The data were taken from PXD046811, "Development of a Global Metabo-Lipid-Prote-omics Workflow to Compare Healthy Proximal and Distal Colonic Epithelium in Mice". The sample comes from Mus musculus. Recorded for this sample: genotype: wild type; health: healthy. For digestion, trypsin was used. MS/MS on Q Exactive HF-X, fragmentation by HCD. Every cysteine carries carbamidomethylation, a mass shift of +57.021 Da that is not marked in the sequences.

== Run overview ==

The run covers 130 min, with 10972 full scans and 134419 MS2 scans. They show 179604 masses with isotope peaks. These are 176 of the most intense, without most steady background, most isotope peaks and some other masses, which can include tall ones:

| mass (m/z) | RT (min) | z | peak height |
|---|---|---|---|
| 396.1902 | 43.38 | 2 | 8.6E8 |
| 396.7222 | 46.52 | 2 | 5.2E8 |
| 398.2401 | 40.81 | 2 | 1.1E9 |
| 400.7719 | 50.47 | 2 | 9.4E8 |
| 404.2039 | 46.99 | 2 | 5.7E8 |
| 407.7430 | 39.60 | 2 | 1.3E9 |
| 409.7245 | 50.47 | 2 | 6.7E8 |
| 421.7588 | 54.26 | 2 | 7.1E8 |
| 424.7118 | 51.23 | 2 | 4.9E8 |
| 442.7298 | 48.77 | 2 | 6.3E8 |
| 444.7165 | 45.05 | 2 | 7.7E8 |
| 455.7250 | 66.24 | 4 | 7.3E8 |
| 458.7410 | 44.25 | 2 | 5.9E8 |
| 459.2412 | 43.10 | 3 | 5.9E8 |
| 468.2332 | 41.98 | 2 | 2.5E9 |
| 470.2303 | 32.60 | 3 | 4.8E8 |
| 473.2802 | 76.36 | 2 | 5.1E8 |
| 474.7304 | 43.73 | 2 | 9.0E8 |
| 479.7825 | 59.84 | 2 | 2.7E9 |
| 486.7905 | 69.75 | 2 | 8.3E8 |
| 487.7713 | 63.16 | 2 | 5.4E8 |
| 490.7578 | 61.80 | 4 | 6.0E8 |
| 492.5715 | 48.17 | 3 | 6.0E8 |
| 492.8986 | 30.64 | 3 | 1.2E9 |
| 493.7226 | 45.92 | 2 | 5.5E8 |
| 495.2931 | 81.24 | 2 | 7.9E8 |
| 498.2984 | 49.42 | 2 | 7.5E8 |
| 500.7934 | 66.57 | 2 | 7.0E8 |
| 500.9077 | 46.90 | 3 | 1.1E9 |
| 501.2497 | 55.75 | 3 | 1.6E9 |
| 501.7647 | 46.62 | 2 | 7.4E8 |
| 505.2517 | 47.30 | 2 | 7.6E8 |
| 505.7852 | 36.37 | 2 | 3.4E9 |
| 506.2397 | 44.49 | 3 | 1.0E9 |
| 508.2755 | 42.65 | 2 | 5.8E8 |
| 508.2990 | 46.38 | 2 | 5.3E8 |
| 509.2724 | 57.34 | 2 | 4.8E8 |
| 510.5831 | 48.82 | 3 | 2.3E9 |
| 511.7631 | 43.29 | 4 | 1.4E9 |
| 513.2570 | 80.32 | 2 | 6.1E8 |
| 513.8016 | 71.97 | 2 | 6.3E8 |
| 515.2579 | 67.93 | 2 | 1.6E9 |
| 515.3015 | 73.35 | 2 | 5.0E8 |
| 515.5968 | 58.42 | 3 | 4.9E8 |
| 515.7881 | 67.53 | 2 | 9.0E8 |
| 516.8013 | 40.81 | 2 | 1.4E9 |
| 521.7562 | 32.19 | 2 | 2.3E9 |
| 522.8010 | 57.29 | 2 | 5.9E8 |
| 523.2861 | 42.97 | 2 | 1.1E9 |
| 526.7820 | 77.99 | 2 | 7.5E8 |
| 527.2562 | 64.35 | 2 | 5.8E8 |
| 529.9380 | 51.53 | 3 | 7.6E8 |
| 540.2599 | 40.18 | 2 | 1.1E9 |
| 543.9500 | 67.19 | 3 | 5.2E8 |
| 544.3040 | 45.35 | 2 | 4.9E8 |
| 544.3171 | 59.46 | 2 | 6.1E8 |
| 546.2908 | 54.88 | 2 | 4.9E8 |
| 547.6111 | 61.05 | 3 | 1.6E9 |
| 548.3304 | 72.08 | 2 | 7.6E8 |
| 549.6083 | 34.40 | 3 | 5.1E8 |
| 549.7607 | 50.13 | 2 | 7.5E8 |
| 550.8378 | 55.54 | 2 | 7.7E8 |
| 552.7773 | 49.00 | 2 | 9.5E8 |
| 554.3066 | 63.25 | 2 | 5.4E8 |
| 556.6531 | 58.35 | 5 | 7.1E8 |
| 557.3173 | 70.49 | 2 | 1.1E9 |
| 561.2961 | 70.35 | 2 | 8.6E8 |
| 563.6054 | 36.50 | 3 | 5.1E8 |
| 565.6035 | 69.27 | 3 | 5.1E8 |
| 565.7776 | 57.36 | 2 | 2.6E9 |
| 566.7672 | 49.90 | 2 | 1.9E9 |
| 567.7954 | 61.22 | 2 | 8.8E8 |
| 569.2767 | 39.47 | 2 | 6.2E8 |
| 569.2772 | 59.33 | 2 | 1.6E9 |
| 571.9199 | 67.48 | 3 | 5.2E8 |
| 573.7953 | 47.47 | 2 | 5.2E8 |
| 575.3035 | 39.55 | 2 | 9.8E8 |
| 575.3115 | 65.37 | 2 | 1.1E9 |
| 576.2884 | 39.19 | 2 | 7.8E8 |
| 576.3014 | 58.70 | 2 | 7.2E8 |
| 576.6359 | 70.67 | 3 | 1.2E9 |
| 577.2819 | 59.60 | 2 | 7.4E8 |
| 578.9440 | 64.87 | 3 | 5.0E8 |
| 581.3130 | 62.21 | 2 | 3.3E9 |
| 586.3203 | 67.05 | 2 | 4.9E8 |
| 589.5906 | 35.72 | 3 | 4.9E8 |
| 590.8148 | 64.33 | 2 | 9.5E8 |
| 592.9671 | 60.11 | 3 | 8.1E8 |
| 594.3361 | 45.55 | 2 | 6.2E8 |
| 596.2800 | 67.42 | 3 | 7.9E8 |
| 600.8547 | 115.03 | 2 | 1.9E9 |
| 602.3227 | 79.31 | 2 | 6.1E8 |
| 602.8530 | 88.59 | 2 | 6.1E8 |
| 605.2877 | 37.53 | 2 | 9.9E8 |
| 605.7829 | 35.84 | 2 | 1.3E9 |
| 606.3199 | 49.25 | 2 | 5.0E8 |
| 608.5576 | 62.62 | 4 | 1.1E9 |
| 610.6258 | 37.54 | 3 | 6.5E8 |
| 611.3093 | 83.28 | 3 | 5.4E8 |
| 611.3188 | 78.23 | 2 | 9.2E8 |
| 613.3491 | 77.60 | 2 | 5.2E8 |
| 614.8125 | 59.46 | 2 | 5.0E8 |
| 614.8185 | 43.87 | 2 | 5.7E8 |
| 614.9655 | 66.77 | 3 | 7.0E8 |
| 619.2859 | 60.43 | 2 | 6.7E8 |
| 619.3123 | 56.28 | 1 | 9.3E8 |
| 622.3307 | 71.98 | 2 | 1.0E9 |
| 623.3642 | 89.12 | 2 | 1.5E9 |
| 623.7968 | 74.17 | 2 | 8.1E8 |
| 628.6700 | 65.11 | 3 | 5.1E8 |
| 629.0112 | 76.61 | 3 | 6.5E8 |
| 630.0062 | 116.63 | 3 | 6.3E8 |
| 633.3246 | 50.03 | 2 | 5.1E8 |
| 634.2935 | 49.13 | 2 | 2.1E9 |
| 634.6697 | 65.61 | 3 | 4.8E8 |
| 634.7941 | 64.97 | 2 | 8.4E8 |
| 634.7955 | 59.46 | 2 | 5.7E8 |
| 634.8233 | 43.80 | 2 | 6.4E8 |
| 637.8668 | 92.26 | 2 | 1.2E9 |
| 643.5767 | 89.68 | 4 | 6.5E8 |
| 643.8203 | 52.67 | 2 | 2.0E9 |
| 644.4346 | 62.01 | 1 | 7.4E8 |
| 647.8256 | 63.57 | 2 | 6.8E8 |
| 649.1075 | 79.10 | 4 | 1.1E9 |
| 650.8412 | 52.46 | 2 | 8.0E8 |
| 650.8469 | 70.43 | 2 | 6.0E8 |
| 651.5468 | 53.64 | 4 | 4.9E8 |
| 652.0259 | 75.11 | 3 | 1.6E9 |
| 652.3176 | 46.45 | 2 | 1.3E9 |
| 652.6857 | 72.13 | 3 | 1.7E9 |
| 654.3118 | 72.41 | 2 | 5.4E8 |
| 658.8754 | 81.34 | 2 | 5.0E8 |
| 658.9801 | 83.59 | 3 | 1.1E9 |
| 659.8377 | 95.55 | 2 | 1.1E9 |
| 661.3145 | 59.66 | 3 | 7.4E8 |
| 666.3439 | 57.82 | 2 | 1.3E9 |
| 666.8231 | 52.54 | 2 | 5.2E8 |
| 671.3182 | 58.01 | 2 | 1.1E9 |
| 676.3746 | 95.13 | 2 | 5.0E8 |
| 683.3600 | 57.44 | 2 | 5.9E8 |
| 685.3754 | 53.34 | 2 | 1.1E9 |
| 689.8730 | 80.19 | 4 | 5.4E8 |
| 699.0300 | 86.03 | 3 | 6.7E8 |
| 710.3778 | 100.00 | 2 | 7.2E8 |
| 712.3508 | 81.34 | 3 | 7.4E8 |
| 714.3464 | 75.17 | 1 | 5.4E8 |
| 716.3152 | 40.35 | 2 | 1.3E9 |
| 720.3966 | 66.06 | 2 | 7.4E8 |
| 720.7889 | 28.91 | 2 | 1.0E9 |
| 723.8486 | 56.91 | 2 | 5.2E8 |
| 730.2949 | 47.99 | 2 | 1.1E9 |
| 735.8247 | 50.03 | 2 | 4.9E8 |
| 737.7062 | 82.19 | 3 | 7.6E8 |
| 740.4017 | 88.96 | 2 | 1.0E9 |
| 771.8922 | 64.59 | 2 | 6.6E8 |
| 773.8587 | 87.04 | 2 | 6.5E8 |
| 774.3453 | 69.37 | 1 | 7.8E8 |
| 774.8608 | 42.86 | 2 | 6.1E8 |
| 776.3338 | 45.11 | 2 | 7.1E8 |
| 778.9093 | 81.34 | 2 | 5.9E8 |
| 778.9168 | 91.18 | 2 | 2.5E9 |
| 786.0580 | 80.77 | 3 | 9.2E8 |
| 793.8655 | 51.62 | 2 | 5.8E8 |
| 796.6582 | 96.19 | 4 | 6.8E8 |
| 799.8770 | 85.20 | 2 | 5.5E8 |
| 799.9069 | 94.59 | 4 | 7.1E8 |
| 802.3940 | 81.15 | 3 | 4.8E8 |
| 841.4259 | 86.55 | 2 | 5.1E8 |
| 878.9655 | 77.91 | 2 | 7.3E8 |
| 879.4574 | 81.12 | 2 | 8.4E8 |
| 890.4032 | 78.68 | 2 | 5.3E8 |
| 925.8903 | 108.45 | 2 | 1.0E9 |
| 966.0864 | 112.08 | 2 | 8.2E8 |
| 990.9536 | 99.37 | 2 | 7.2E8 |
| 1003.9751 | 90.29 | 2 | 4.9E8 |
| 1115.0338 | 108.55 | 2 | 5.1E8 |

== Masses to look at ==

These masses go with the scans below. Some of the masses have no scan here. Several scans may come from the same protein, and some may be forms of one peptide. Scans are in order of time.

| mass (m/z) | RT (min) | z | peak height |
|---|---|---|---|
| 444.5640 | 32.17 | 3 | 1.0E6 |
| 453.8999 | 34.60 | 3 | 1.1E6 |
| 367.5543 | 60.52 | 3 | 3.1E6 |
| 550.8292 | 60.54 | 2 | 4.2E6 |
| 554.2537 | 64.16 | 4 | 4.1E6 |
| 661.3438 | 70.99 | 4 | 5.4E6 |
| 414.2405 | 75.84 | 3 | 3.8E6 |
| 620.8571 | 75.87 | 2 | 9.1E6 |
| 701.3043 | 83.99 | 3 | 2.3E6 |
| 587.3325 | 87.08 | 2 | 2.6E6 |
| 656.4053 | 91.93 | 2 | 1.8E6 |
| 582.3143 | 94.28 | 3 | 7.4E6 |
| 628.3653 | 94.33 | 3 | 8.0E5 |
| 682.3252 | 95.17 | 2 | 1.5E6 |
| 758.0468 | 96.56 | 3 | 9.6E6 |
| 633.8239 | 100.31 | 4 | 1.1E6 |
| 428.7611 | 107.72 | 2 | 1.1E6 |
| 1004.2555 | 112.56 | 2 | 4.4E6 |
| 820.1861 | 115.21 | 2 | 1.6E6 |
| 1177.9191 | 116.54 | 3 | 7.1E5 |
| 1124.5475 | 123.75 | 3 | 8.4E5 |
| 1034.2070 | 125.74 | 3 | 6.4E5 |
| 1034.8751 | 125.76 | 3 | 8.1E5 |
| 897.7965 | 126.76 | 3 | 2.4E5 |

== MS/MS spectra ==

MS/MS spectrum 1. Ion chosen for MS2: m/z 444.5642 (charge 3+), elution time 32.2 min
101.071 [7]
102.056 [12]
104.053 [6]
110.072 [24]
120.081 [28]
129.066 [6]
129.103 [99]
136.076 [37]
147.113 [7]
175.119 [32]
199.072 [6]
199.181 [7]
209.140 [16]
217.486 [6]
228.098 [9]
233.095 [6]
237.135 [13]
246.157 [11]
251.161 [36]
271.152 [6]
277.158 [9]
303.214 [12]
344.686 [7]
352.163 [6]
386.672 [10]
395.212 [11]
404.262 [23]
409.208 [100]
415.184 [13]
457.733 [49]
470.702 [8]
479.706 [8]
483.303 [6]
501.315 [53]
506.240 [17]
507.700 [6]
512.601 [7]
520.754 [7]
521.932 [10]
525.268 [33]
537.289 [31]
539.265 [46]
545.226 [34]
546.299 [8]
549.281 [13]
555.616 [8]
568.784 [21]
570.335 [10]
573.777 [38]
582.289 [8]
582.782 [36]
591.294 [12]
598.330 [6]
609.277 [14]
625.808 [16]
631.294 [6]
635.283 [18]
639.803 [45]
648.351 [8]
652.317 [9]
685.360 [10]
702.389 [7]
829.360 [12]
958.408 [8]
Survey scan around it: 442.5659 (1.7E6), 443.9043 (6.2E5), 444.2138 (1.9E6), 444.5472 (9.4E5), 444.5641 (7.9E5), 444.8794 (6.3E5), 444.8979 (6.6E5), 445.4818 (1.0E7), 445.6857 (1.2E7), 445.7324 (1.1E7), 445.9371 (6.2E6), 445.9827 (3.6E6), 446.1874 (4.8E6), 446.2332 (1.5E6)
Peak labels:
Imm-F	120.081
y1-H2O	129.103
Imm-Y	136.076
y1	147.113
y4	549.281
y5	648.351
First choice: KTGYSFVNCKK
How sure: fairly high, 90%
Protein: Elongation factor Ts, mitochondrial (Tsfm, Q9CZR8)

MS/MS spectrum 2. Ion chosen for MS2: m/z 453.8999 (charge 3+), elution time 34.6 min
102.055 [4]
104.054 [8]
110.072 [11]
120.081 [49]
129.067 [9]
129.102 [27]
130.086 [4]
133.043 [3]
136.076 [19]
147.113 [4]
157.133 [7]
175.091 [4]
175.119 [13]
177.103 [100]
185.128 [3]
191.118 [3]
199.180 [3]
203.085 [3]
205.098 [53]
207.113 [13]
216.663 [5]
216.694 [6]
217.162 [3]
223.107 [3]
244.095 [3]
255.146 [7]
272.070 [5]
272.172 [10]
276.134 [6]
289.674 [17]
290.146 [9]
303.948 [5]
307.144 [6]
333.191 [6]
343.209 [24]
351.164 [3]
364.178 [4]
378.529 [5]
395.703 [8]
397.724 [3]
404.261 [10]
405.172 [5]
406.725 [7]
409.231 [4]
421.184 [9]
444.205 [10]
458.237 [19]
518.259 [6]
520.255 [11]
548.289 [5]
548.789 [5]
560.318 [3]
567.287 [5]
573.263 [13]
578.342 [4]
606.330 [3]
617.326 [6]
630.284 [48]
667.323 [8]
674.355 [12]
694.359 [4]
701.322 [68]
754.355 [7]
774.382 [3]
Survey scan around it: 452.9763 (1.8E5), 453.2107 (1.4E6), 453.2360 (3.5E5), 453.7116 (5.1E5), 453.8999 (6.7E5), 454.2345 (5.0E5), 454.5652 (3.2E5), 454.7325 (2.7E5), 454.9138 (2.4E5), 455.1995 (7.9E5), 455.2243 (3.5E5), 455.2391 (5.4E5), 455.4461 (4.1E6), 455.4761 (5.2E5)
Peak labels:
Imm-F	120.081
y1-H2O	129.102
y1-NH3	130.086
Imm-C(cam)	133.043
Imm-Y	136.076
y1	147.113
y2	307.144
y3	421.184
y4	520.255
a5	578.342
b5	606.330
y5	667.323
y6	754.355
First choice: RKTGYSFVNCK
How sure: high, 99%
Protein: Elongation factor Ts, mitochondrial (Tsfm, Q9CZR8)

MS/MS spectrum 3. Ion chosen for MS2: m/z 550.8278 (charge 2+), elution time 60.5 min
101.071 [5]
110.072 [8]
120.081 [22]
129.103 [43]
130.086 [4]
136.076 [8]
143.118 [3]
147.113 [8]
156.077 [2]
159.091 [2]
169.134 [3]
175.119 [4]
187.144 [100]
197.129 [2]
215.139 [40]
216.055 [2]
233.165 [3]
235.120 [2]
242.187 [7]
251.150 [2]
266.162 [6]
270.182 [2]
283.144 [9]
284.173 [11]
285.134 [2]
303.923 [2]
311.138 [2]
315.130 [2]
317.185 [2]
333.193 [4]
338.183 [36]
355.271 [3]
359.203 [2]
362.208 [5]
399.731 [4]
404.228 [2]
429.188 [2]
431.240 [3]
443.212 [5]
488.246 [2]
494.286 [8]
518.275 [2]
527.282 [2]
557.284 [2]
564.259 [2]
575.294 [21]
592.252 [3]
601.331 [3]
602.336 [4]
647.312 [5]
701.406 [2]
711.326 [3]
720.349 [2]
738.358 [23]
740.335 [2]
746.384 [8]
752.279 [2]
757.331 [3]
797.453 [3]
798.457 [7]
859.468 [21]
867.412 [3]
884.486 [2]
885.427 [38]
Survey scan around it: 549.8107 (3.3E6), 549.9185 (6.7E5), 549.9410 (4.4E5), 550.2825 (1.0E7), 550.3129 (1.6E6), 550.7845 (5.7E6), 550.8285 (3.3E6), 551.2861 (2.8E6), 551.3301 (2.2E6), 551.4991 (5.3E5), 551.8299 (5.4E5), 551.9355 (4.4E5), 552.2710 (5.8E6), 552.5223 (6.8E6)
Peak labels:
y1-H2O	129.103
y1-NH3	130.086
y1	147.113
Imm-W	159.091
b2	242.187
y2	333.193
b3	355.271
y3	404.228
y8++	494.286
y5	647.312
y6	746.384
y7	859.468
First choice: LKLVNEAWK
How sure: fairly high, 90%
Protein: Transcription factor A, mitochondrial (Tfam, P40630)
Looks chimeric with: TLFYGSFHK (2+), giving b2 215.139, y2 284.173, b3 362.208, y3 431.240, y4 518.275, y5 575.294, y6 738.358, y7 885.427

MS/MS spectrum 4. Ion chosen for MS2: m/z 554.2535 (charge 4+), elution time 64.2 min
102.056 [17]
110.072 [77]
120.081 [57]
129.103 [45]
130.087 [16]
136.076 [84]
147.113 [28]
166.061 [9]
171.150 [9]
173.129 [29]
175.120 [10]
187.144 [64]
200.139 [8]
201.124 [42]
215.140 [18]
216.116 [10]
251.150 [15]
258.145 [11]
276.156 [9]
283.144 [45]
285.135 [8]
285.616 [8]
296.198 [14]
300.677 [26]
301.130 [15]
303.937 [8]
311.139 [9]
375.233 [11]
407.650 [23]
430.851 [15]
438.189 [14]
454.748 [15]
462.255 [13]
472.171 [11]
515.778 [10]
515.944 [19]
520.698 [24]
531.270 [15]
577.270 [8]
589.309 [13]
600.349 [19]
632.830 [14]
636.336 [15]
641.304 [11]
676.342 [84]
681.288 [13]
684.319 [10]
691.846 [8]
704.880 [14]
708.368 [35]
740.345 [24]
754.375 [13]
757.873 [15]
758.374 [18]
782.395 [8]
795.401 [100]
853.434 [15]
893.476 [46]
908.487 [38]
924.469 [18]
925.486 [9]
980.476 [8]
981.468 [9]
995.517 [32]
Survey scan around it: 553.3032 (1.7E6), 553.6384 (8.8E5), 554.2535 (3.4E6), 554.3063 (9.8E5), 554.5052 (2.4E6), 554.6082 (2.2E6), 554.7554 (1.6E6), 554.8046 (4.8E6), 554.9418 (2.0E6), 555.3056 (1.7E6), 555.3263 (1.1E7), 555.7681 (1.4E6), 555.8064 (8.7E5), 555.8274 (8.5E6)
Peak labels:
Imm-E	102.056
Imm-H	110.072
y1-H2O	129.103
y1-NH3	130.087
Imm-Y	136.076
y1	147.113
y2-H2O	258.145
y2	276.156
b2	301.130
b6++	407.650
b10+++	430.851
b3	438.189
y4	462.255
b7++	472.171
b8++	520.698
y9++	531.270
y11++	636.336
b11++	681.288
y17+++	684.319
y12-H2O++	691.846
y6	740.345
y13++	758.374
y7	853.434
y8	924.469
First choice: YHHCTDEPLHAIYDSVEK
How sure: high, 99%
Protein: Asparagine synthetase [glutamine-hydrolyzing] (Asns, Q61024)
Looks chimeric with: LSISGNYNLK (2+), giving b2 201.124, y6 708.368, y7 795.401, y8 908.487, y9 995.517

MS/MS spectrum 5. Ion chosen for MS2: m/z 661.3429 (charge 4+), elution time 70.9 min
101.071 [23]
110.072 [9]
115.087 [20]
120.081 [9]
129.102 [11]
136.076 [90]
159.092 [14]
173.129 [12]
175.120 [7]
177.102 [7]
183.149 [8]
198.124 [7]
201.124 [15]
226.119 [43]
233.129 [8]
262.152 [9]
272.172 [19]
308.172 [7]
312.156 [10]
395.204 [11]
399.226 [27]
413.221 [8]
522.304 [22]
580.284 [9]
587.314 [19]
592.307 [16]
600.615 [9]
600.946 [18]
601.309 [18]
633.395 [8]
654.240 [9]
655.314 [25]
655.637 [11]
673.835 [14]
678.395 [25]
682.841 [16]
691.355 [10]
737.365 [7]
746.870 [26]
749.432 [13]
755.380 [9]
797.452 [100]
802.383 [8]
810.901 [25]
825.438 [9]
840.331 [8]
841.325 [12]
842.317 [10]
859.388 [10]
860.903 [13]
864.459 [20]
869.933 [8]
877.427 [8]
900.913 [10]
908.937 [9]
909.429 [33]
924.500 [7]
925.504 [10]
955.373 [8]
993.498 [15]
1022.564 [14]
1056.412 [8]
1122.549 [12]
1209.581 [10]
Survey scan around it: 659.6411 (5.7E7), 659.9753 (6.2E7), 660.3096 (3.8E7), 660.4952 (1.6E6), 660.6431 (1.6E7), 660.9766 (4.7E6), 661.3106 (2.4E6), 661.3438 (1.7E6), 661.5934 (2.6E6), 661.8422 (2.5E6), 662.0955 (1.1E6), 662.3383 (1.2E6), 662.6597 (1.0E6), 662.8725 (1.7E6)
Peak labels:
Imm-Q	101.071
Imm-H	110.072
Imm-F	120.081
Imm-Y	136.076
y1	175.120
internal QP-CO	198.124
internal QP	226.119
y2	272.172
b3	308.172
b4	395.204
y7++	399.226
b8++	413.221
y5	587.314
b11-H2O++	592.307
b11++	601.309
b12-H2O++	673.835
b12++	682.841
b13++	746.870
y7	797.452
b14-NH3++	802.383
b14++	810.901
b8	825.438
y8	925.504
y9	1022.564
First choice: LGHSPPHVQFTYQQPQPLSVEPR
How sure: high, 99%
Protein: Plexin-B2 (Plxnb2, B2RXS4)
Looks chimeric with: LSEEDAGVFISR (2+), giving b2 201.124, y2 262.152, y4 522.304, y6 678.395, y7 749.432, y8 864.459, y9 993.498, y10 1122.549, y11 1209.581

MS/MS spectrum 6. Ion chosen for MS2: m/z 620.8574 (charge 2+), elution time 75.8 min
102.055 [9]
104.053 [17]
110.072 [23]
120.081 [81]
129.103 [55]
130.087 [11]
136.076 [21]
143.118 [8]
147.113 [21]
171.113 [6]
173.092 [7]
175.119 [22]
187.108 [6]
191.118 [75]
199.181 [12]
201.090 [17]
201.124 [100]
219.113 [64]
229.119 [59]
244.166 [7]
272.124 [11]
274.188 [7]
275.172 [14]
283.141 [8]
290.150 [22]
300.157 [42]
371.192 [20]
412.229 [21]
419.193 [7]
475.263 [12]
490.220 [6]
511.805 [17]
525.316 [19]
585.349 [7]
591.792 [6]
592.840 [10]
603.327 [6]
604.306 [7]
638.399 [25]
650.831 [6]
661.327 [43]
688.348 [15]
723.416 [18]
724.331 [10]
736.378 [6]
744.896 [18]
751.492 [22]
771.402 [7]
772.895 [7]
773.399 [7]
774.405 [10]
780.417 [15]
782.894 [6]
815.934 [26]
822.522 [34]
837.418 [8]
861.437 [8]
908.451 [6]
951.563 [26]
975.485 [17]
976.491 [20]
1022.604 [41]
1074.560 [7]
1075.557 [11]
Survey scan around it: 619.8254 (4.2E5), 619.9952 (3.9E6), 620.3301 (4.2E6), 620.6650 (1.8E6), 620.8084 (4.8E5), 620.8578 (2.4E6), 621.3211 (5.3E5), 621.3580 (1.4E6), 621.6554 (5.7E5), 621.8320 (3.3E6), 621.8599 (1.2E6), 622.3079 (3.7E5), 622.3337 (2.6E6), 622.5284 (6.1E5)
Peak labels:
Imm-E	102.055
Imm-H	110.072
Imm-F	120.081
y1-H2O	129.103
y1-NH3	130.087
y1	147.113
a2	191.118
y2-NH3	201.124
b2	219.113
internal AEA	272.124
y3	275.172
b3	290.150
y4	412.229
b4	419.193
y10++	511.805
y5	525.316
y6	638.399
y7	751.492
y8	822.522
y9	951.563
y10	1022.604
First choice: AFAEALLLHGAK
How sure: high, 99%
Protein: 15-hydroxyprostaglandin dehydrogenase [NAD(+)] (Hpgd, Q8VCC1)
Looks chimeric with: DLAALGDKVNSLGETAQR (3+), giving y1 175.119, b2 229.119, b3 300.157, b4 371.192, y4 475.263, y5 604.306, y6 661.327, y9 975.485, y10 1074.560

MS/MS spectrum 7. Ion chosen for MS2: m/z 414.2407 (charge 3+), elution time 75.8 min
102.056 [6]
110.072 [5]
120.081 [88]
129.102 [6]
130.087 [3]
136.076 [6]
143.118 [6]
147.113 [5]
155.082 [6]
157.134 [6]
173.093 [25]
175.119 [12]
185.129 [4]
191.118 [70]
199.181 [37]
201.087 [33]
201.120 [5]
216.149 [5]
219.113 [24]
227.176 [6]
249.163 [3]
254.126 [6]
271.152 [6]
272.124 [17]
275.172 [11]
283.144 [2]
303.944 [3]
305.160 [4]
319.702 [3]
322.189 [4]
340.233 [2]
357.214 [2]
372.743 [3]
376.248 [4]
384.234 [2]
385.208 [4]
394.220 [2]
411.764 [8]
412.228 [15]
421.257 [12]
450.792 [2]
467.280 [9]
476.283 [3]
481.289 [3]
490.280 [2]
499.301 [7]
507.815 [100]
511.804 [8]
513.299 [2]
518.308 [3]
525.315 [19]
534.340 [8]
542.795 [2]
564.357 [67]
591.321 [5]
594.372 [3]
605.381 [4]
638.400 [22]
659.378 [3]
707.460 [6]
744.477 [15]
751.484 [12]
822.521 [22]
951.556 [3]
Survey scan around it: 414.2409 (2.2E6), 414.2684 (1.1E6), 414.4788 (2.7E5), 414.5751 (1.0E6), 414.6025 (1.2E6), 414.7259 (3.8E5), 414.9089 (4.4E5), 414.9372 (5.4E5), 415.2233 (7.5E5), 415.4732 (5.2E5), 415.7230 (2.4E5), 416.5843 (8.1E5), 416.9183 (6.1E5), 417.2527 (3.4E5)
The same neutral mass as scan 6, at another charge and at about the same time. The peaks in common include that scan's y3, y4, y5, y6, y7, y8, y9 and y10++.
Peak labels:
Imm-E	102.056
Imm-H	110.072
Imm-F	120.081
y1-H2O	129.102
y1-NH3	130.087
y1	147.113
internal AL-CO	157.134
internal AE-CO	173.093
internal AL	185.129
a2	191.118
internal AE	201.087
b2	219.113
internal AEA	272.124
y3	275.172
y6++	319.702
y7++	376.248
internal AEAL	385.208
y4-H2O	394.220
y8++	411.764
y4	412.228
y9-H2O++	467.280
y9++	476.283
y10++	511.804
y5	525.315
y6	638.400
y7	751.484
y8	822.521
y9	951.556
First choice: AFAEALLLHGAK
How sure: high, 99%
Protein: 15-hydroxyprostaglandin dehydrogenase [NAD(+)] (Hpgd, Q8VCC1)
Looks chimeric with: LINRPIIVFR (3+), giving y1 175.119, b2 227.176, y2 322.189, y3 421.257, y4 534.340, b5 594.372, b6 707.460, y6 744.477

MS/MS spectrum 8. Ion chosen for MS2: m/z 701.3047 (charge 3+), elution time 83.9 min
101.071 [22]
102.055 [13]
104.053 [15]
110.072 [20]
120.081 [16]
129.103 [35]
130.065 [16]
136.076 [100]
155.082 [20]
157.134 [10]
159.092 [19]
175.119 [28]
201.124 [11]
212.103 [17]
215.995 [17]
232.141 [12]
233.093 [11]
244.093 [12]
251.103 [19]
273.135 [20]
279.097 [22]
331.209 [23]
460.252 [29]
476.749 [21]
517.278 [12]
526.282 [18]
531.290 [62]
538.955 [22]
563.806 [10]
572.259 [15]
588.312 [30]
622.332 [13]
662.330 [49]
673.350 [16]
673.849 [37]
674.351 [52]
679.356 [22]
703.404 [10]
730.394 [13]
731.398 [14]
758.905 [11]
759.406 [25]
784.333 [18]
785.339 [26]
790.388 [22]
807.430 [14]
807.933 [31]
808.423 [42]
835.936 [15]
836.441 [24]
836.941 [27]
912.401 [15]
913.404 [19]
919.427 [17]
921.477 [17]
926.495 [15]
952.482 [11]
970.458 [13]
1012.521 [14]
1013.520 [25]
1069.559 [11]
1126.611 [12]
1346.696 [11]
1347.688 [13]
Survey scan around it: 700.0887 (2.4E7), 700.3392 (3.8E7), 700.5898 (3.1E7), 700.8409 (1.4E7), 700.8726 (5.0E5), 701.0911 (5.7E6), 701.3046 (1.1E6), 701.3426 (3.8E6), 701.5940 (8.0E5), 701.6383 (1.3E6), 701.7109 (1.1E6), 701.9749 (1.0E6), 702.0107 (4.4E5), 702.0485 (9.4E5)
Peak labels:
Imm-Q	101.071
Imm-E	102.055
Imm-M	104.053
Imm-Y	136.076
Imm-W	159.092
y1	175.119
y2	232.141
a2	251.103
b2	279.097
y3	331.209
y4	460.252
y5	531.290
y6	662.330
y7	790.388
y15++	912.401
y8	919.427
First choice: YDNEMKSWEEQMAEVGR
How sure: high, 99%
Protein: Transcription factor A, mitochondrial (Tfam, P40630)
Looks chimeric with: NWRDPDQTDGPGLGYLSSHIANVER (4+), giving b4 572.259, y5 588.312, b6 784.333, y9 1012.521

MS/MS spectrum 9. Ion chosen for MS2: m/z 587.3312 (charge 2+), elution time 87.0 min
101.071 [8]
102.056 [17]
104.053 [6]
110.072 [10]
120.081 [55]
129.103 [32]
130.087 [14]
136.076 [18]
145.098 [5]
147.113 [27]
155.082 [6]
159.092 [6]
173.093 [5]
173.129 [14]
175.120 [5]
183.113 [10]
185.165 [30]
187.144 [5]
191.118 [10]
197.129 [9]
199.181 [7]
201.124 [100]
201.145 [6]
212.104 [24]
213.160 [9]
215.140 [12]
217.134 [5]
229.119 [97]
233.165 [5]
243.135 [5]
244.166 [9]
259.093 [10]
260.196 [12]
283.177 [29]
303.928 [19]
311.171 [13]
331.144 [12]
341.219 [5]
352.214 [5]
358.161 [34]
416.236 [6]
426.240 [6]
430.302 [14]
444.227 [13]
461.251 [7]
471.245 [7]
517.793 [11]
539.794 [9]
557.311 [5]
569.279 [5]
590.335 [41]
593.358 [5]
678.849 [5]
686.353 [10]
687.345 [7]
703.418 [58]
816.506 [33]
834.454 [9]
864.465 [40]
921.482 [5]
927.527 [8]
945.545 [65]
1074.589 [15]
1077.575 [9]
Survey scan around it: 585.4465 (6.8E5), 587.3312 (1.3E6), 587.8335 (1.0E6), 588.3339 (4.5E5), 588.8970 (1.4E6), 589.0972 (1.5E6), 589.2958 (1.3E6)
Peak labels:
Imm-E	102.056
y1-H2O	129.103
y1-NH3	130.087
y1	147.113
a2	201.124
internal EI-CO	215.140
b2	229.119
internal EI	243.135
internal EE	259.093
y2	260.196
internal ICG	331.144
y6++	352.214
b3	358.161
y4	430.302
internal IICG	444.227
b4	471.245
y5	590.335
y6	703.418
y7	816.506
y8-H2O	927.527
y8	945.545
y9	1074.589
First choice: VEEIICGLIK
How sure: high, 99%
Protein: Cytosolic 5'-nucleotidase 3A (Nt5c3a, Q9D020)

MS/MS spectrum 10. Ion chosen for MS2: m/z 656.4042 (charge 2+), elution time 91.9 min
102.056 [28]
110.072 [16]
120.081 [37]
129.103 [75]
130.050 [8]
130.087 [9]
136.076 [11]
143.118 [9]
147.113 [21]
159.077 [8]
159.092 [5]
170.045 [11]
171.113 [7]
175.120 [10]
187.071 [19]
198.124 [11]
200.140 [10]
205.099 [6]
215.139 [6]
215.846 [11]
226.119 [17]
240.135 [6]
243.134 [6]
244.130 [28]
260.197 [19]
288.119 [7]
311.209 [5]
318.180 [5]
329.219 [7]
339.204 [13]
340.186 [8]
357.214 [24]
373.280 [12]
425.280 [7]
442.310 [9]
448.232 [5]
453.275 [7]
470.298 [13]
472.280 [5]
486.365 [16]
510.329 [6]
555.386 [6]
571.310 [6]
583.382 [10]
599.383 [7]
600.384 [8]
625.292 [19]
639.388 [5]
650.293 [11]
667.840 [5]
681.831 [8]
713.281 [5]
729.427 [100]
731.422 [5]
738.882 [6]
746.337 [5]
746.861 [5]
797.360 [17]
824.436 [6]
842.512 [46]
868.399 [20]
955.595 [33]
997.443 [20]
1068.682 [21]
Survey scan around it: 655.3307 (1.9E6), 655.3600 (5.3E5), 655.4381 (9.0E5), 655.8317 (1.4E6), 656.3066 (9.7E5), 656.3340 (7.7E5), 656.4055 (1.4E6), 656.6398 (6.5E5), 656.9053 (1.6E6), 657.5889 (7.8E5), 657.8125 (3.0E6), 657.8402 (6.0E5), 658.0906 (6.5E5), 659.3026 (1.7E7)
Peak labels:
y1-H2O	129.103
y1-NH3	130.087
y1	147.113
b2-H2O	226.119
b2	244.130
a3	329.219
b3-H2O	339.204
b3-NH3	340.186
b3	357.214
b4-NH3	453.275
b4	470.298
a5	555.386
b5	583.382
y6	729.427
y7	842.512
y8	955.595
y9	1068.682
First choice: DKLLLPLRDTK
How sure: high, 99%
Protein: AF4/FMR2 family member 1 (Aff1, O88573)

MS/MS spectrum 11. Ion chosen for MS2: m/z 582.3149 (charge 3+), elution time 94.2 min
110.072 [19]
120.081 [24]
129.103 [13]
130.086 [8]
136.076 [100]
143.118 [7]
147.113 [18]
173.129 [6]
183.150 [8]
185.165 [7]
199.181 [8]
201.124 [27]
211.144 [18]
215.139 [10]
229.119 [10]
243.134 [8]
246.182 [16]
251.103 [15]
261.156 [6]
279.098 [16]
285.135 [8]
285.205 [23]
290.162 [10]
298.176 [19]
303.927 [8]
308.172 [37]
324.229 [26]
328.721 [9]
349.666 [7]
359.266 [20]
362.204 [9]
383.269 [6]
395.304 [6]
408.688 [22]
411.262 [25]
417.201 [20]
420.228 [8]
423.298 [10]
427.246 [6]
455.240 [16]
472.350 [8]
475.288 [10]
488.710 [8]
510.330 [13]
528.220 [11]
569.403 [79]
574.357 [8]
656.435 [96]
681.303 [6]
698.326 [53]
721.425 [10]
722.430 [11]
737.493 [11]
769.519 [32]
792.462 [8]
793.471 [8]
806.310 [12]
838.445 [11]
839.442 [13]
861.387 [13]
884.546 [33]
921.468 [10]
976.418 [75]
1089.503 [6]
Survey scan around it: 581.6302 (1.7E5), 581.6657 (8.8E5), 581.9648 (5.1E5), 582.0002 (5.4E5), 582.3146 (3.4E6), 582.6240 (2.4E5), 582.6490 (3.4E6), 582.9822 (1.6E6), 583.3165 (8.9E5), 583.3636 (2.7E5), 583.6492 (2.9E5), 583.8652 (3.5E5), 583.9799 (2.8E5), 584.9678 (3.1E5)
Peak labels:
Imm-H	110.072
Imm-F	120.081
y1-H2O	129.103
y1-NH3	130.086
Imm-Y	136.076
a2	143.118
y1	147.113
internal IS-CO	173.129
internal PL-CO	183.150
internal IS	201.124
internal PL	211.144
y2	246.182
internal DY-CO	251.103
internal DY	279.098
internal HF	285.135
y5++	285.205
b3-H2O	290.162
internal ISP	298.176
b3	308.172
internal PLL	324.229
y6++	328.721
b6++	349.666
y3	359.266
internal ISPL	411.262
internal PLLV	423.298
a4	427.246
b4	455.240
y4	472.350
b8++	488.710
internal HFQD	528.220
y5	569.403
y6	656.435
b6-NH3	681.303
b6	698.326
y7	769.519
b7	861.387
y8	884.546
b8	976.418
b9	1089.503
First choice: GIHFQDYDISPLLVK
How sure: high, 99%
Protein: 15-hydroxyprostaglandin dehydrogenase [NAD(+)] (Hpgd, Q8VCC1)
Looks chimeric with: LDERVPQIAFVITGGK (3+), giving b2 229.119, y3 261.156, y4 362.204, y5 475.288, y6 574.357, y7 721.425, y8 792.462, b7 838.445

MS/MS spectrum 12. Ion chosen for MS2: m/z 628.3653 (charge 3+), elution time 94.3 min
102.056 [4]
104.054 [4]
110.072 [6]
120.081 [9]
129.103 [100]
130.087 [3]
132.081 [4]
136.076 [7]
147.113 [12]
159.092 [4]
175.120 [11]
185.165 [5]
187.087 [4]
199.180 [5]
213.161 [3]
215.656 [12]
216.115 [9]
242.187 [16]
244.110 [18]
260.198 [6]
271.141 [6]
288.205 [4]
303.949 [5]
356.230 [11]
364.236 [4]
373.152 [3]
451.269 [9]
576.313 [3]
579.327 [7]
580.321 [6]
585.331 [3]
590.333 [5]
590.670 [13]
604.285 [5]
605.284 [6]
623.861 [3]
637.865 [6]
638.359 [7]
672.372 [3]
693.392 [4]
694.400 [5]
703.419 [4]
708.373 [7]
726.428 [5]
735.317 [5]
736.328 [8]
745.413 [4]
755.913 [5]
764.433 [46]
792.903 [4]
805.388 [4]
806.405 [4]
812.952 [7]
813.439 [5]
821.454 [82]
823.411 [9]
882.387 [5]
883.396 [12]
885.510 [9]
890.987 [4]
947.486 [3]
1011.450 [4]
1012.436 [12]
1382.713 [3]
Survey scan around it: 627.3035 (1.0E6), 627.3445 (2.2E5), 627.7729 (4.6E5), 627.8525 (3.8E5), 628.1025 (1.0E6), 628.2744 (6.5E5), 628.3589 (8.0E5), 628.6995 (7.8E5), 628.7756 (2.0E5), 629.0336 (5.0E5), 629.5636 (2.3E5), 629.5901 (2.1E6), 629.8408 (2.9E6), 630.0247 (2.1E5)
Compared with scan 9, this peptide measures about 709.43 Da heavier. The peaks in common include scan 9's y1, y2, y5 and y6.
Peak labels:
Imm-E	102.056
y1-H2O	129.103
y1-NH3	130.087
y1	147.113
y4++	215.656
b2	242.187
y2	260.198
b3	356.230
y5	590.333
y15+++	590.670
y6	703.419
b13++	755.913
y13++	764.433
y14++	821.454
y15++	885.510
First choice: IKNPTRVEEIICGLIK
How sure: high, 99%
Protein: Cytosolic 5'-nucleotidase 3A (Nt5c3a, Q9D020)
Looks chimeric with: IIHTDIKPENILLSVNEQYIR (4+), giving y1 175.120, y2 288.205, b3 364.236, y3 451.269, y4 579.327, b6 693.392, y5 708.373

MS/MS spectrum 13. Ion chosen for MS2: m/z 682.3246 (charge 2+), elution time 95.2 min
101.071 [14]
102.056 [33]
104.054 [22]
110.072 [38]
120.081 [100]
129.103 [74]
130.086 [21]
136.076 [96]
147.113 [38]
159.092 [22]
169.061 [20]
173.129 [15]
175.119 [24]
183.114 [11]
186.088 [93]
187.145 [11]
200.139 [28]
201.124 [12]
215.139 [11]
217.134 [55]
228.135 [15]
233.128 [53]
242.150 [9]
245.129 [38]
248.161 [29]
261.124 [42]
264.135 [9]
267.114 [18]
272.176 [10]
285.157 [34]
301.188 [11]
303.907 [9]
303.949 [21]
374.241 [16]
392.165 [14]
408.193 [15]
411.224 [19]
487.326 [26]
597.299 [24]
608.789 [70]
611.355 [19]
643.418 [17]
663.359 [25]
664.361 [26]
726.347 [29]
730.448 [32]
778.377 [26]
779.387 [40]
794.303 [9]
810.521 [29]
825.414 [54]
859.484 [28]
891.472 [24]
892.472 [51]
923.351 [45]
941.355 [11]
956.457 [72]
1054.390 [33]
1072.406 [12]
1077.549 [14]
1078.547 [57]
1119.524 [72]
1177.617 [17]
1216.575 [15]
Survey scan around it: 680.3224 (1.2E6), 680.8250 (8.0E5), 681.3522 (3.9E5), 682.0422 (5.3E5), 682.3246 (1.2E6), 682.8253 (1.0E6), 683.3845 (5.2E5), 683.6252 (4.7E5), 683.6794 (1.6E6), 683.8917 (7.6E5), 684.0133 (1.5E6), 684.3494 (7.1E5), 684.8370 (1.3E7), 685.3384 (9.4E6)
Peak labels:
Imm-E	102.056
Imm-M	104.054
Imm-F	120.081
y1-H2O	129.103
y1-NH3	130.086
Imm-Y	136.076
y1	147.113
Imm-W	159.092
a2	217.134
b2	245.129
y2	248.161
internal PYM	392.165
b3	408.193
y3	411.224
y4	597.299
y9++	608.789
y5	726.347
y6	825.414
y7	956.457
y8	1119.524
y9	1216.575
First choice: FPYMVEWYTK
How sure: high, 99%
Protein: Cytosolic 5'-nucleotidase 3A (Nt5c3a, Q9D020)

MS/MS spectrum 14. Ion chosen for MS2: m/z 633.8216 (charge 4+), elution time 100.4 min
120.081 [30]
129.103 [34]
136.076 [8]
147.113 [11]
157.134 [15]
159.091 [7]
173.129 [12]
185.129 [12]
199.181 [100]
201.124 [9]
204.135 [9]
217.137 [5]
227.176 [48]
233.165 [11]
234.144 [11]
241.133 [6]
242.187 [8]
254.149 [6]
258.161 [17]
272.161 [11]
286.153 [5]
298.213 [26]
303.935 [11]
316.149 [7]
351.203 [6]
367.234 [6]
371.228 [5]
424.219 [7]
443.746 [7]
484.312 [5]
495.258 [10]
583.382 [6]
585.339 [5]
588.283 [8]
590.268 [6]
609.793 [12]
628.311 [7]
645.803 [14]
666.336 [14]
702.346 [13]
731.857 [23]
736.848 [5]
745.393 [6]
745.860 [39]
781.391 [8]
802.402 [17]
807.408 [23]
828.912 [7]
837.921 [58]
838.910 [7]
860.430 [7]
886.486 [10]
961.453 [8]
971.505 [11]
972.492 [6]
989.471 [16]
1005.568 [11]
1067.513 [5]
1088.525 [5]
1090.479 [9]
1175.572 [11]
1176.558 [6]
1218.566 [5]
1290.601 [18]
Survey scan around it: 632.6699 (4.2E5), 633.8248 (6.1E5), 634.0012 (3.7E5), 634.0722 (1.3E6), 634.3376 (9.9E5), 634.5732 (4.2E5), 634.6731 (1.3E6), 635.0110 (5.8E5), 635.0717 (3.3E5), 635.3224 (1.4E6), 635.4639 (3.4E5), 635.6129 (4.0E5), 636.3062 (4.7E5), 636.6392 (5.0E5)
Peak labels:
Imm-F	120.081
y1-H2O	129.103
Imm-Y	136.076
y1	147.113
y2	204.135
b4-NH3++	234.144
b2	242.187
y3	351.203
b3	371.228
b4	484.312
b5	583.382
y10++	609.793
y11++	666.336
y12++	731.857
y13++	781.391
y14++	838.910
b9	971.505
y9	1090.479
First choice: LKEIVADSDVMLKEGYENFFGK
How sure: high, 99%
Protein: Cytosolic 5'-nucleotidase 3A (Nt5c3a, Q9D020)

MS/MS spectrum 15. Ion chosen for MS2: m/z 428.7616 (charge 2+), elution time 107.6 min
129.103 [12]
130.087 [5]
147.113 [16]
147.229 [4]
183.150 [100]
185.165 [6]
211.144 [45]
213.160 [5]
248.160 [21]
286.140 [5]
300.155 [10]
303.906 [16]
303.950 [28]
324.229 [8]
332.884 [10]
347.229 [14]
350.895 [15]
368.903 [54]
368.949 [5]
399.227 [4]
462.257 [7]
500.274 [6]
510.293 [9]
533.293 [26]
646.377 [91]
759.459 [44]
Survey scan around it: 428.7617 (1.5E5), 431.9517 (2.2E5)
Peak labels:
y1-H2O	129.103
y1-NH3	130.087
y1	147.113
a2	183.150
b2	211.144
y2	248.160
internal ADV	286.140
internal LAD	300.155
b3	324.229
y3	347.229
internal LADV	399.227
y4	462.257
b5	510.293
y5	533.293
y6	646.377
y7	759.459
First choice: PLLADVTK
How sure: high, 99%
Protein: Peroxiredoxin-2 (Prdx2, Q61171)

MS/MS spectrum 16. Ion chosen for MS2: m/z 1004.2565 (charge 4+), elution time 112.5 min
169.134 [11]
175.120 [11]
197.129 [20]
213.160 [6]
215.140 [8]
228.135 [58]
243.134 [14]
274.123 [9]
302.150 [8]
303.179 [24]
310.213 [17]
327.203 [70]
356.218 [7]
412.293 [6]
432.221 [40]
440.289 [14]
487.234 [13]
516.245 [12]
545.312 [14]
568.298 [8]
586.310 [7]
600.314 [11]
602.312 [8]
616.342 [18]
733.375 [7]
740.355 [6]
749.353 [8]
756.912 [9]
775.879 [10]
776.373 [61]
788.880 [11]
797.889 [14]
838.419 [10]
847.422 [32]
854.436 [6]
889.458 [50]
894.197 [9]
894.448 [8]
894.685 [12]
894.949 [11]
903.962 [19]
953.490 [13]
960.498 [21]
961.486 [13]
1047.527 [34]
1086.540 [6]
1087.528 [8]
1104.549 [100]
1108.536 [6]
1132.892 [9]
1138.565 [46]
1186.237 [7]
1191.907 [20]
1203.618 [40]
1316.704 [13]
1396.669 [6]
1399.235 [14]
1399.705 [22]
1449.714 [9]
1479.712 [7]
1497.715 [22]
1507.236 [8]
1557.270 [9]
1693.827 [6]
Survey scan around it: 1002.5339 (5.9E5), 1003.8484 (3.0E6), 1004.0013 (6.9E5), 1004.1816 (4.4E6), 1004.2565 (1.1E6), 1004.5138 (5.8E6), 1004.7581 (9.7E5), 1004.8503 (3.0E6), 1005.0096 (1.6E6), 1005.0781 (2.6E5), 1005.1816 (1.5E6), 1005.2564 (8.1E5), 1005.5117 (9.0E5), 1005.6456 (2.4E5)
Peak labels:
b2	228.135
internal PGF	302.150
b3	327.203
internal ILE	356.218
a4	412.293
b4	440.289
internal NVIC	487.234
internal PGFVD	516.245
b5	600.314
y29+++	1138.565
y30+++	1191.907
y24++	1449.714
y12-H2O	1497.715
y25++	1507.236
First choice: LNVICPGFVDTPILESIEKEENMGQYIEYKDQIK at M+1
How sure: low, 55%
Protein: 15-hydroxyprostaglandin dehydrogenase [NAD(+)] (Hpgd, Q8VCC1), if the peptide is right

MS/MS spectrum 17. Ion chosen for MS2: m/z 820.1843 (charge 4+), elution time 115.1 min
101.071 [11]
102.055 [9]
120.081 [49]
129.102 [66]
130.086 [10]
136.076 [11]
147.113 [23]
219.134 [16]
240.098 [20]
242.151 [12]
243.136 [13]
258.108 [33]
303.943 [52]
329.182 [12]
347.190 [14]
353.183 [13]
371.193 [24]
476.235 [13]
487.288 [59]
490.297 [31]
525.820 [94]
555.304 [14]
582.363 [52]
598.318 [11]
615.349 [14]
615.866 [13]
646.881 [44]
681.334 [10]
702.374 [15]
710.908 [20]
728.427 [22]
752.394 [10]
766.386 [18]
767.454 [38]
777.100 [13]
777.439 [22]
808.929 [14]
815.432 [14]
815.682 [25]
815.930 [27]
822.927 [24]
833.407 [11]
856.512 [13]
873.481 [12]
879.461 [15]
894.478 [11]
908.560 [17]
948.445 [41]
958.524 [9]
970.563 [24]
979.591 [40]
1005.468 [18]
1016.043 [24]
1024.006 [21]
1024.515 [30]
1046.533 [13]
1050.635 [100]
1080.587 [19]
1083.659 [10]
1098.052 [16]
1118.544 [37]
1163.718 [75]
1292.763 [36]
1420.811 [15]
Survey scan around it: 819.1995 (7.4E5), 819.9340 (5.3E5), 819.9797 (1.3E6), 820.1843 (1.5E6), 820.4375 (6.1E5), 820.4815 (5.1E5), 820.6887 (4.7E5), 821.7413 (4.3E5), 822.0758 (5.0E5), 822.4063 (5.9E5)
Peak labels: no ion series assigned
First choice: none found

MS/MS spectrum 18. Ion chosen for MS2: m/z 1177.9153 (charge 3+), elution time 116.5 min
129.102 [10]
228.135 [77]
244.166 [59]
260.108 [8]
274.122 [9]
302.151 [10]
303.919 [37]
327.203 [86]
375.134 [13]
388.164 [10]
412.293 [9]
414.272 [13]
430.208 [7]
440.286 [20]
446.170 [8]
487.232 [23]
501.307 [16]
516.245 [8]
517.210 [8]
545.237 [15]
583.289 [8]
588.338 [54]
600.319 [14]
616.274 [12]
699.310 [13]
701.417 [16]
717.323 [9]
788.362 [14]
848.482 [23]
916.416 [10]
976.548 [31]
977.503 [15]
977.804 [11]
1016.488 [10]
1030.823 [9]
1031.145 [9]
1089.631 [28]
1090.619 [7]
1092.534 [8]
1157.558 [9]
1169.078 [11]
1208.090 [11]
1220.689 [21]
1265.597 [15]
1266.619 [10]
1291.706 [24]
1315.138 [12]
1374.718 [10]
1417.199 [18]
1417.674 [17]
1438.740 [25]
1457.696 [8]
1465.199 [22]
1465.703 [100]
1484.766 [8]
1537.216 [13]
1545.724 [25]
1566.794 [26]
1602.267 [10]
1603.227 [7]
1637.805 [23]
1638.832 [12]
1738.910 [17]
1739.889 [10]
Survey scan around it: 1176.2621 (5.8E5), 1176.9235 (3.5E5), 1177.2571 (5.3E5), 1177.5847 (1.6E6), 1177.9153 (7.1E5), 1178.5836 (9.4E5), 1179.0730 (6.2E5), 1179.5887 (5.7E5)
Peak labels:
y1-H2O	129.102
b2	228.135
internal PGF	302.151
b3	327.203
a4	412.293
b4	440.286
internal NVIC	487.232
y8++	516.245
b5-NH3	583.289
b5	600.319
y19++	1157.558
y20++	1208.090
y21++	1265.597
y22++	1315.138
y24++	1417.199
y25++	1465.703
y26-NH3++	1537.216
y26++	1545.724
y27++	1602.267
First choice: LNVICPGFVDTPILESIEKEEN(+0.98)MGQYIEYK at M+2
How sure: low, 60%
Lower-ranked matches: LNVICPGFVDTPILESIEKEENMGQ(+0.98)YIEYK at M+2, very low, 10%
Protein: 15-hydroxyprostaglandin dehydrogenase [NAD(+)] (Hpgd, Q8VCC1), if the peptide is right

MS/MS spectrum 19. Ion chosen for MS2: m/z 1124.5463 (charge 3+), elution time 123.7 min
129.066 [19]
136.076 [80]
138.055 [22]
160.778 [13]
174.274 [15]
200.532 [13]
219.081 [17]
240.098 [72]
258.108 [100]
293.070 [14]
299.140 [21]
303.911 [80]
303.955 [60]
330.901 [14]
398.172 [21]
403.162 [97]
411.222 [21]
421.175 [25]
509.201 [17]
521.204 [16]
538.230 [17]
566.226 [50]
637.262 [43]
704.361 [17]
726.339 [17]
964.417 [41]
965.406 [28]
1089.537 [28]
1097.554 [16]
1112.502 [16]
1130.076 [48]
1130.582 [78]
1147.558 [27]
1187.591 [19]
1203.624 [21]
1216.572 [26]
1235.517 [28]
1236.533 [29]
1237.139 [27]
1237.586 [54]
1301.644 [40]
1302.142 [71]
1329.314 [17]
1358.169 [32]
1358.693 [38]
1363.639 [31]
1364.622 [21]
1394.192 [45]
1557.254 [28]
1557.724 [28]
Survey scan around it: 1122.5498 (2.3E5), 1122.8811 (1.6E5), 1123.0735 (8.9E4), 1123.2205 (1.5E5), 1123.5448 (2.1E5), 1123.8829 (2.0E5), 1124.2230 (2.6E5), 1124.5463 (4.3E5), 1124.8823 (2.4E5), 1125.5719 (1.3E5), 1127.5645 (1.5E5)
Peak labels:
Imm-Y	136.076
b2-H2O	240.098
b2	258.108
internal YYA	398.172
b3-H2O	403.162
y3	411.222
b3	421.175
b4-H2O	566.226
b5-H2O	637.262
y5	726.339
y18++	1130.076
y18++ iso1	1130.582
y19++	1187.591
y9	1216.572
y20++	1237.139
y21++	1301.644
y21++ iso1	1302.142
y22++	1358.169
y10	1363.639
First choice: EQYYAIEVDPVLTVEEKFPYMVEWYTK at M+2
How sure: fairly high, 90%
Protein: Cytosolic 5'-nucleotidase 3A (Nt5c3a, Q9D020)

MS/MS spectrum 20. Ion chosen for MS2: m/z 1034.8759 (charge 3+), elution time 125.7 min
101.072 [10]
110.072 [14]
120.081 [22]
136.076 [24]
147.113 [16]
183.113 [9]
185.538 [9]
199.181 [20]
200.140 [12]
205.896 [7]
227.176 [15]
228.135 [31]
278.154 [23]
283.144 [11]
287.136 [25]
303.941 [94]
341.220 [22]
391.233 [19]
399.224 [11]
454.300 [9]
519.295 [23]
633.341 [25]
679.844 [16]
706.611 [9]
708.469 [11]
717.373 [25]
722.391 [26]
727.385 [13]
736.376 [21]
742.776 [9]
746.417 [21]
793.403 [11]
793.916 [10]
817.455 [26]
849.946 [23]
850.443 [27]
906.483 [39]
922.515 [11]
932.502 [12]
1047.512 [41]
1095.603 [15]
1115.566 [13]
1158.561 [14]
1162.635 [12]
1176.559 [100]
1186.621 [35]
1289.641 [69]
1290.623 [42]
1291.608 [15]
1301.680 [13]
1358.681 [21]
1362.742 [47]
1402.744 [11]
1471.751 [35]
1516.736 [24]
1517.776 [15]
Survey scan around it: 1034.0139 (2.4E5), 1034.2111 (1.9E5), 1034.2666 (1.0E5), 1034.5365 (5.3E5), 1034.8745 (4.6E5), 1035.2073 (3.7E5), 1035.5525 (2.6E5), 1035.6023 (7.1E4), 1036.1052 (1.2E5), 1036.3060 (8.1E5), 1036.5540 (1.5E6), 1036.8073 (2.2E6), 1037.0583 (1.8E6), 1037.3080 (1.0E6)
Peak labels:
Imm-H	110.072
Imm-F	120.081
Imm-Y	136.076
y1	147.113
internal LI-CO	199.181
internal IN-CO	200.140
internal LI	227.176
internal IN	228.135
y2	278.154
a2	283.144
internal LIN	341.220
y3	391.233
internal PSTI	399.224
internal LINL	454.300
y5	519.295
y6	633.341
b13++	679.844
b6	717.373
b14-H2O++	727.385
b14++	736.376
y7	746.417
y8	817.455
b16++	849.946
b16++ iso1	850.443
b17++	906.483
y9	932.502
y10	1047.512
b10	1115.566
y11-H2O	1158.561
y11	1176.559
b11	1186.621
y12	1289.641
b13	1358.681
y13	1402.744
b14	1471.751
First choice: FYGVLHPSTIAN(+0.98)GLINLIEDDALNGAIMK at M+2
How sure: fairly high, 90%
Protein: 15-hydroxyprostaglandin dehydrogenase [NAD(+)] (Hpgd, Q8VCC1)

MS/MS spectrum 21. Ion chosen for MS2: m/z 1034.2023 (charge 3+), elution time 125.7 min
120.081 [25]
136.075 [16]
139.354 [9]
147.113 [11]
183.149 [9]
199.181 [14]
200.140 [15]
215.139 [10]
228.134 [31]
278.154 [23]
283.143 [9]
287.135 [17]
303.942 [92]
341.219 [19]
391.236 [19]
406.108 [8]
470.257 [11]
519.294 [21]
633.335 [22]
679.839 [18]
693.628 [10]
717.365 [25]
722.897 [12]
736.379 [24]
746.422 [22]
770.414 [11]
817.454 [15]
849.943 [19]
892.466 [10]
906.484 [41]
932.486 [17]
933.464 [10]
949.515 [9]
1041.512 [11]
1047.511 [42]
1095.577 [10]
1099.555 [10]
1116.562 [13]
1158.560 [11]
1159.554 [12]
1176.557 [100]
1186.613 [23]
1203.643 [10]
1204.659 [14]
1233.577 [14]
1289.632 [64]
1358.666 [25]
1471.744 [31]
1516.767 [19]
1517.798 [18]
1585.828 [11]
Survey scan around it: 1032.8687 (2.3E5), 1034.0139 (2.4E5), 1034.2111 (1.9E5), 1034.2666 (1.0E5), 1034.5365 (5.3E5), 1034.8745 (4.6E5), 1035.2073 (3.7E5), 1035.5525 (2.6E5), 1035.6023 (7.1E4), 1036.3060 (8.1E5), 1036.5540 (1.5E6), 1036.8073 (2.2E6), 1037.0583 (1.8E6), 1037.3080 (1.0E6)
Peak labels:
Imm-F	120.081
Imm-Y	136.075
y1	147.113
internal IN-CO	200.140
internal TI	215.139
internal IN	228.134
y2	278.154
a2	283.143
internal LIN	341.219
y3	391.236
internal NLIE	470.257
y5	519.294
y6	633.335
b13++	679.839
b6	717.365
b14++	736.379
y7	746.422
y8	817.454
b16++	849.943
b17++	906.484
y9	932.486
y10	1047.511
y11-H2O	1158.560
y11-H2O iso1	1159.554
y11	1176.557
b11	1186.613
y12	1289.632
b13	1358.666
b14	1471.744
y14	1516.767
First choice: FYGVLHPSTIAN(+0.98)GLINLIEDDALNGAIMK
How sure: medium, 75%
Protein: 15-hydroxyprostaglandin dehydrogenase [NAD(+)] (Hpgd, Q8VCC1), if the peptide is right

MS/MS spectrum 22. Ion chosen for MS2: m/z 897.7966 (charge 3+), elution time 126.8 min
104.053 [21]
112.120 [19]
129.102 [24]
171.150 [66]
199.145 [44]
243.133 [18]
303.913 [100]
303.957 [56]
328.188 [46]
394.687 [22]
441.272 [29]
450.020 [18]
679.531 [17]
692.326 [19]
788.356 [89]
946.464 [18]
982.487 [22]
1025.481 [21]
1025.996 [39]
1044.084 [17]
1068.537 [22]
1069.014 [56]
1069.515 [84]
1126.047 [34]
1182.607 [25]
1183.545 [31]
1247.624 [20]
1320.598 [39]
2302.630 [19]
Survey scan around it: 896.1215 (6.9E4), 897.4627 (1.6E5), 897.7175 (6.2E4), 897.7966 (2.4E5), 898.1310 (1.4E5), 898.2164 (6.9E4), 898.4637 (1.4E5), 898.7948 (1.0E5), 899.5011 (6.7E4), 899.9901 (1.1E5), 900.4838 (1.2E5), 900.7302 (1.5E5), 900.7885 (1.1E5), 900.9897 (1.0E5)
Peak labels:
Imm-M	104.053
y1-H2O	129.102
a2	171.150
b2	199.145
b3	328.188
b4	441.272
y17++	946.464
y19++	1025.481
y20++	1069.014
y20++ iso1	1069.515
y11	1183.545
y12	1320.598
First choice: VVELLSSALMDLVHGVYQENSASTK at M+1
How sure: fairly high, 90%
Protein: All trans-polyprenyl-diphosphate synthase PDSS2 (Pdss2, Q33DR3)

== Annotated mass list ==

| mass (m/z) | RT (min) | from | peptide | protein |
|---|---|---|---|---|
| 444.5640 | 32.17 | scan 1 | KTGYSFVNCKK | Tsfm |
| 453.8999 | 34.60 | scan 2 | RKTGYSFVNCK | Tsfm |
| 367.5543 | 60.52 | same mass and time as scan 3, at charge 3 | LKLVNEAWK | Tfam |
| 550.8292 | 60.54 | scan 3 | LKLVNEAWK | Tfam |
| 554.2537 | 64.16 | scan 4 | YHHCTDEPLHAIYDSVEK | Asns |
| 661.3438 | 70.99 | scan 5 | LGHSPPHVQFTYQQPQPLSVEPR | Plxnb2 |
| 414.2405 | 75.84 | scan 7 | AFAEALLLHGAK | Hpgd |
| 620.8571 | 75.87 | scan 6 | AFAEALLLHGAK | Hpgd |
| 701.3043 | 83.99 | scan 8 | YDNEMKSWEEQMAEVGR | Tfam |
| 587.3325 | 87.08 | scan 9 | VEEIICGLIK | Nt5c3a |
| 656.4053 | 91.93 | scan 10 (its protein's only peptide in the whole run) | DKLLLPLRDTK | Aff1 (rests on one peptide) |
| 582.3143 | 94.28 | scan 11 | GIHFQDYDISPLLVK | Hpgd |
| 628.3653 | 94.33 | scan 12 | IKNPTRVEEIICGLIK | Nt5c3a |
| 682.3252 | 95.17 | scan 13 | FPYMVEWYTK | Nt5c3a |
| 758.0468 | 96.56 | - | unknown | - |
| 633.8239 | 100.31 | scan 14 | LKEIVADSDVMLKEGYENFFGK | Nt5c3a |
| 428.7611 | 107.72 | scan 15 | PLLADVTK | Prdx2 |
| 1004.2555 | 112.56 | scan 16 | LNVICPGFVDTPILESIEKEENMGQYIEYKDQIK at M+1 (uncertain) | Hpgd, if the peptide is right |
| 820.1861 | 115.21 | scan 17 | unknown | - |
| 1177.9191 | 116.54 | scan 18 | LNVICPGFVDTPILESIEKEEN(+0.98)MGQYIEYK at M+2 (uncertain) | Hpgd, if the peptide is right |
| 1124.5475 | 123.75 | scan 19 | EQYYAIEVDPVLTVEEKFPYMVEWYTK at M+2 | Nt5c3a |
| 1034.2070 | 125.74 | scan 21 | FYGVLHPSTIAN(+0.98)GLINLIEDDALNGAIMK (uncertain) | Hpgd, if the peptide is right |
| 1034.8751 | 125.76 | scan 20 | FYGVLHPSTIAN(+0.98)GLINLIEDDALNGAIMK at M+2 | Hpgd |
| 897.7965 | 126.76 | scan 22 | VVELLSSALMDLVHGVYQENSASTK at M+1 | Pdss2 |

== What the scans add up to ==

- Scans 1 and 2: 2 peptides of Elongation factor Ts, mitochondrial (Tsfm, Q9CZR8). These scans cover residues 54-65 of its 324 residues.
- Scans 3 and 8: 2 peptides of Transcription factor A, mitochondrial (Tfam, P40630). These scans cover residues 181-189 and 210-226 of its 243 residues.
- Scans 6, 7, 11 and 20: 3 peptides of 15-hydroxyprostaglandin dehydrogenase [NAD(+)] (Hpgd, Q8VCC1). These scans cover residues 20-31, 216-244 and 250-264 of its 269 residues. Scans 16, 18 and 21 may belong here too.
- Scans 9, 12, 13, 14 and 19: 5 peptides of Cytosolic 5'-nucleotidase 3A (Nt5c3a, Q9D020). These scans cover residues 57-72, 124-150 and 165-186 of its 331 residues.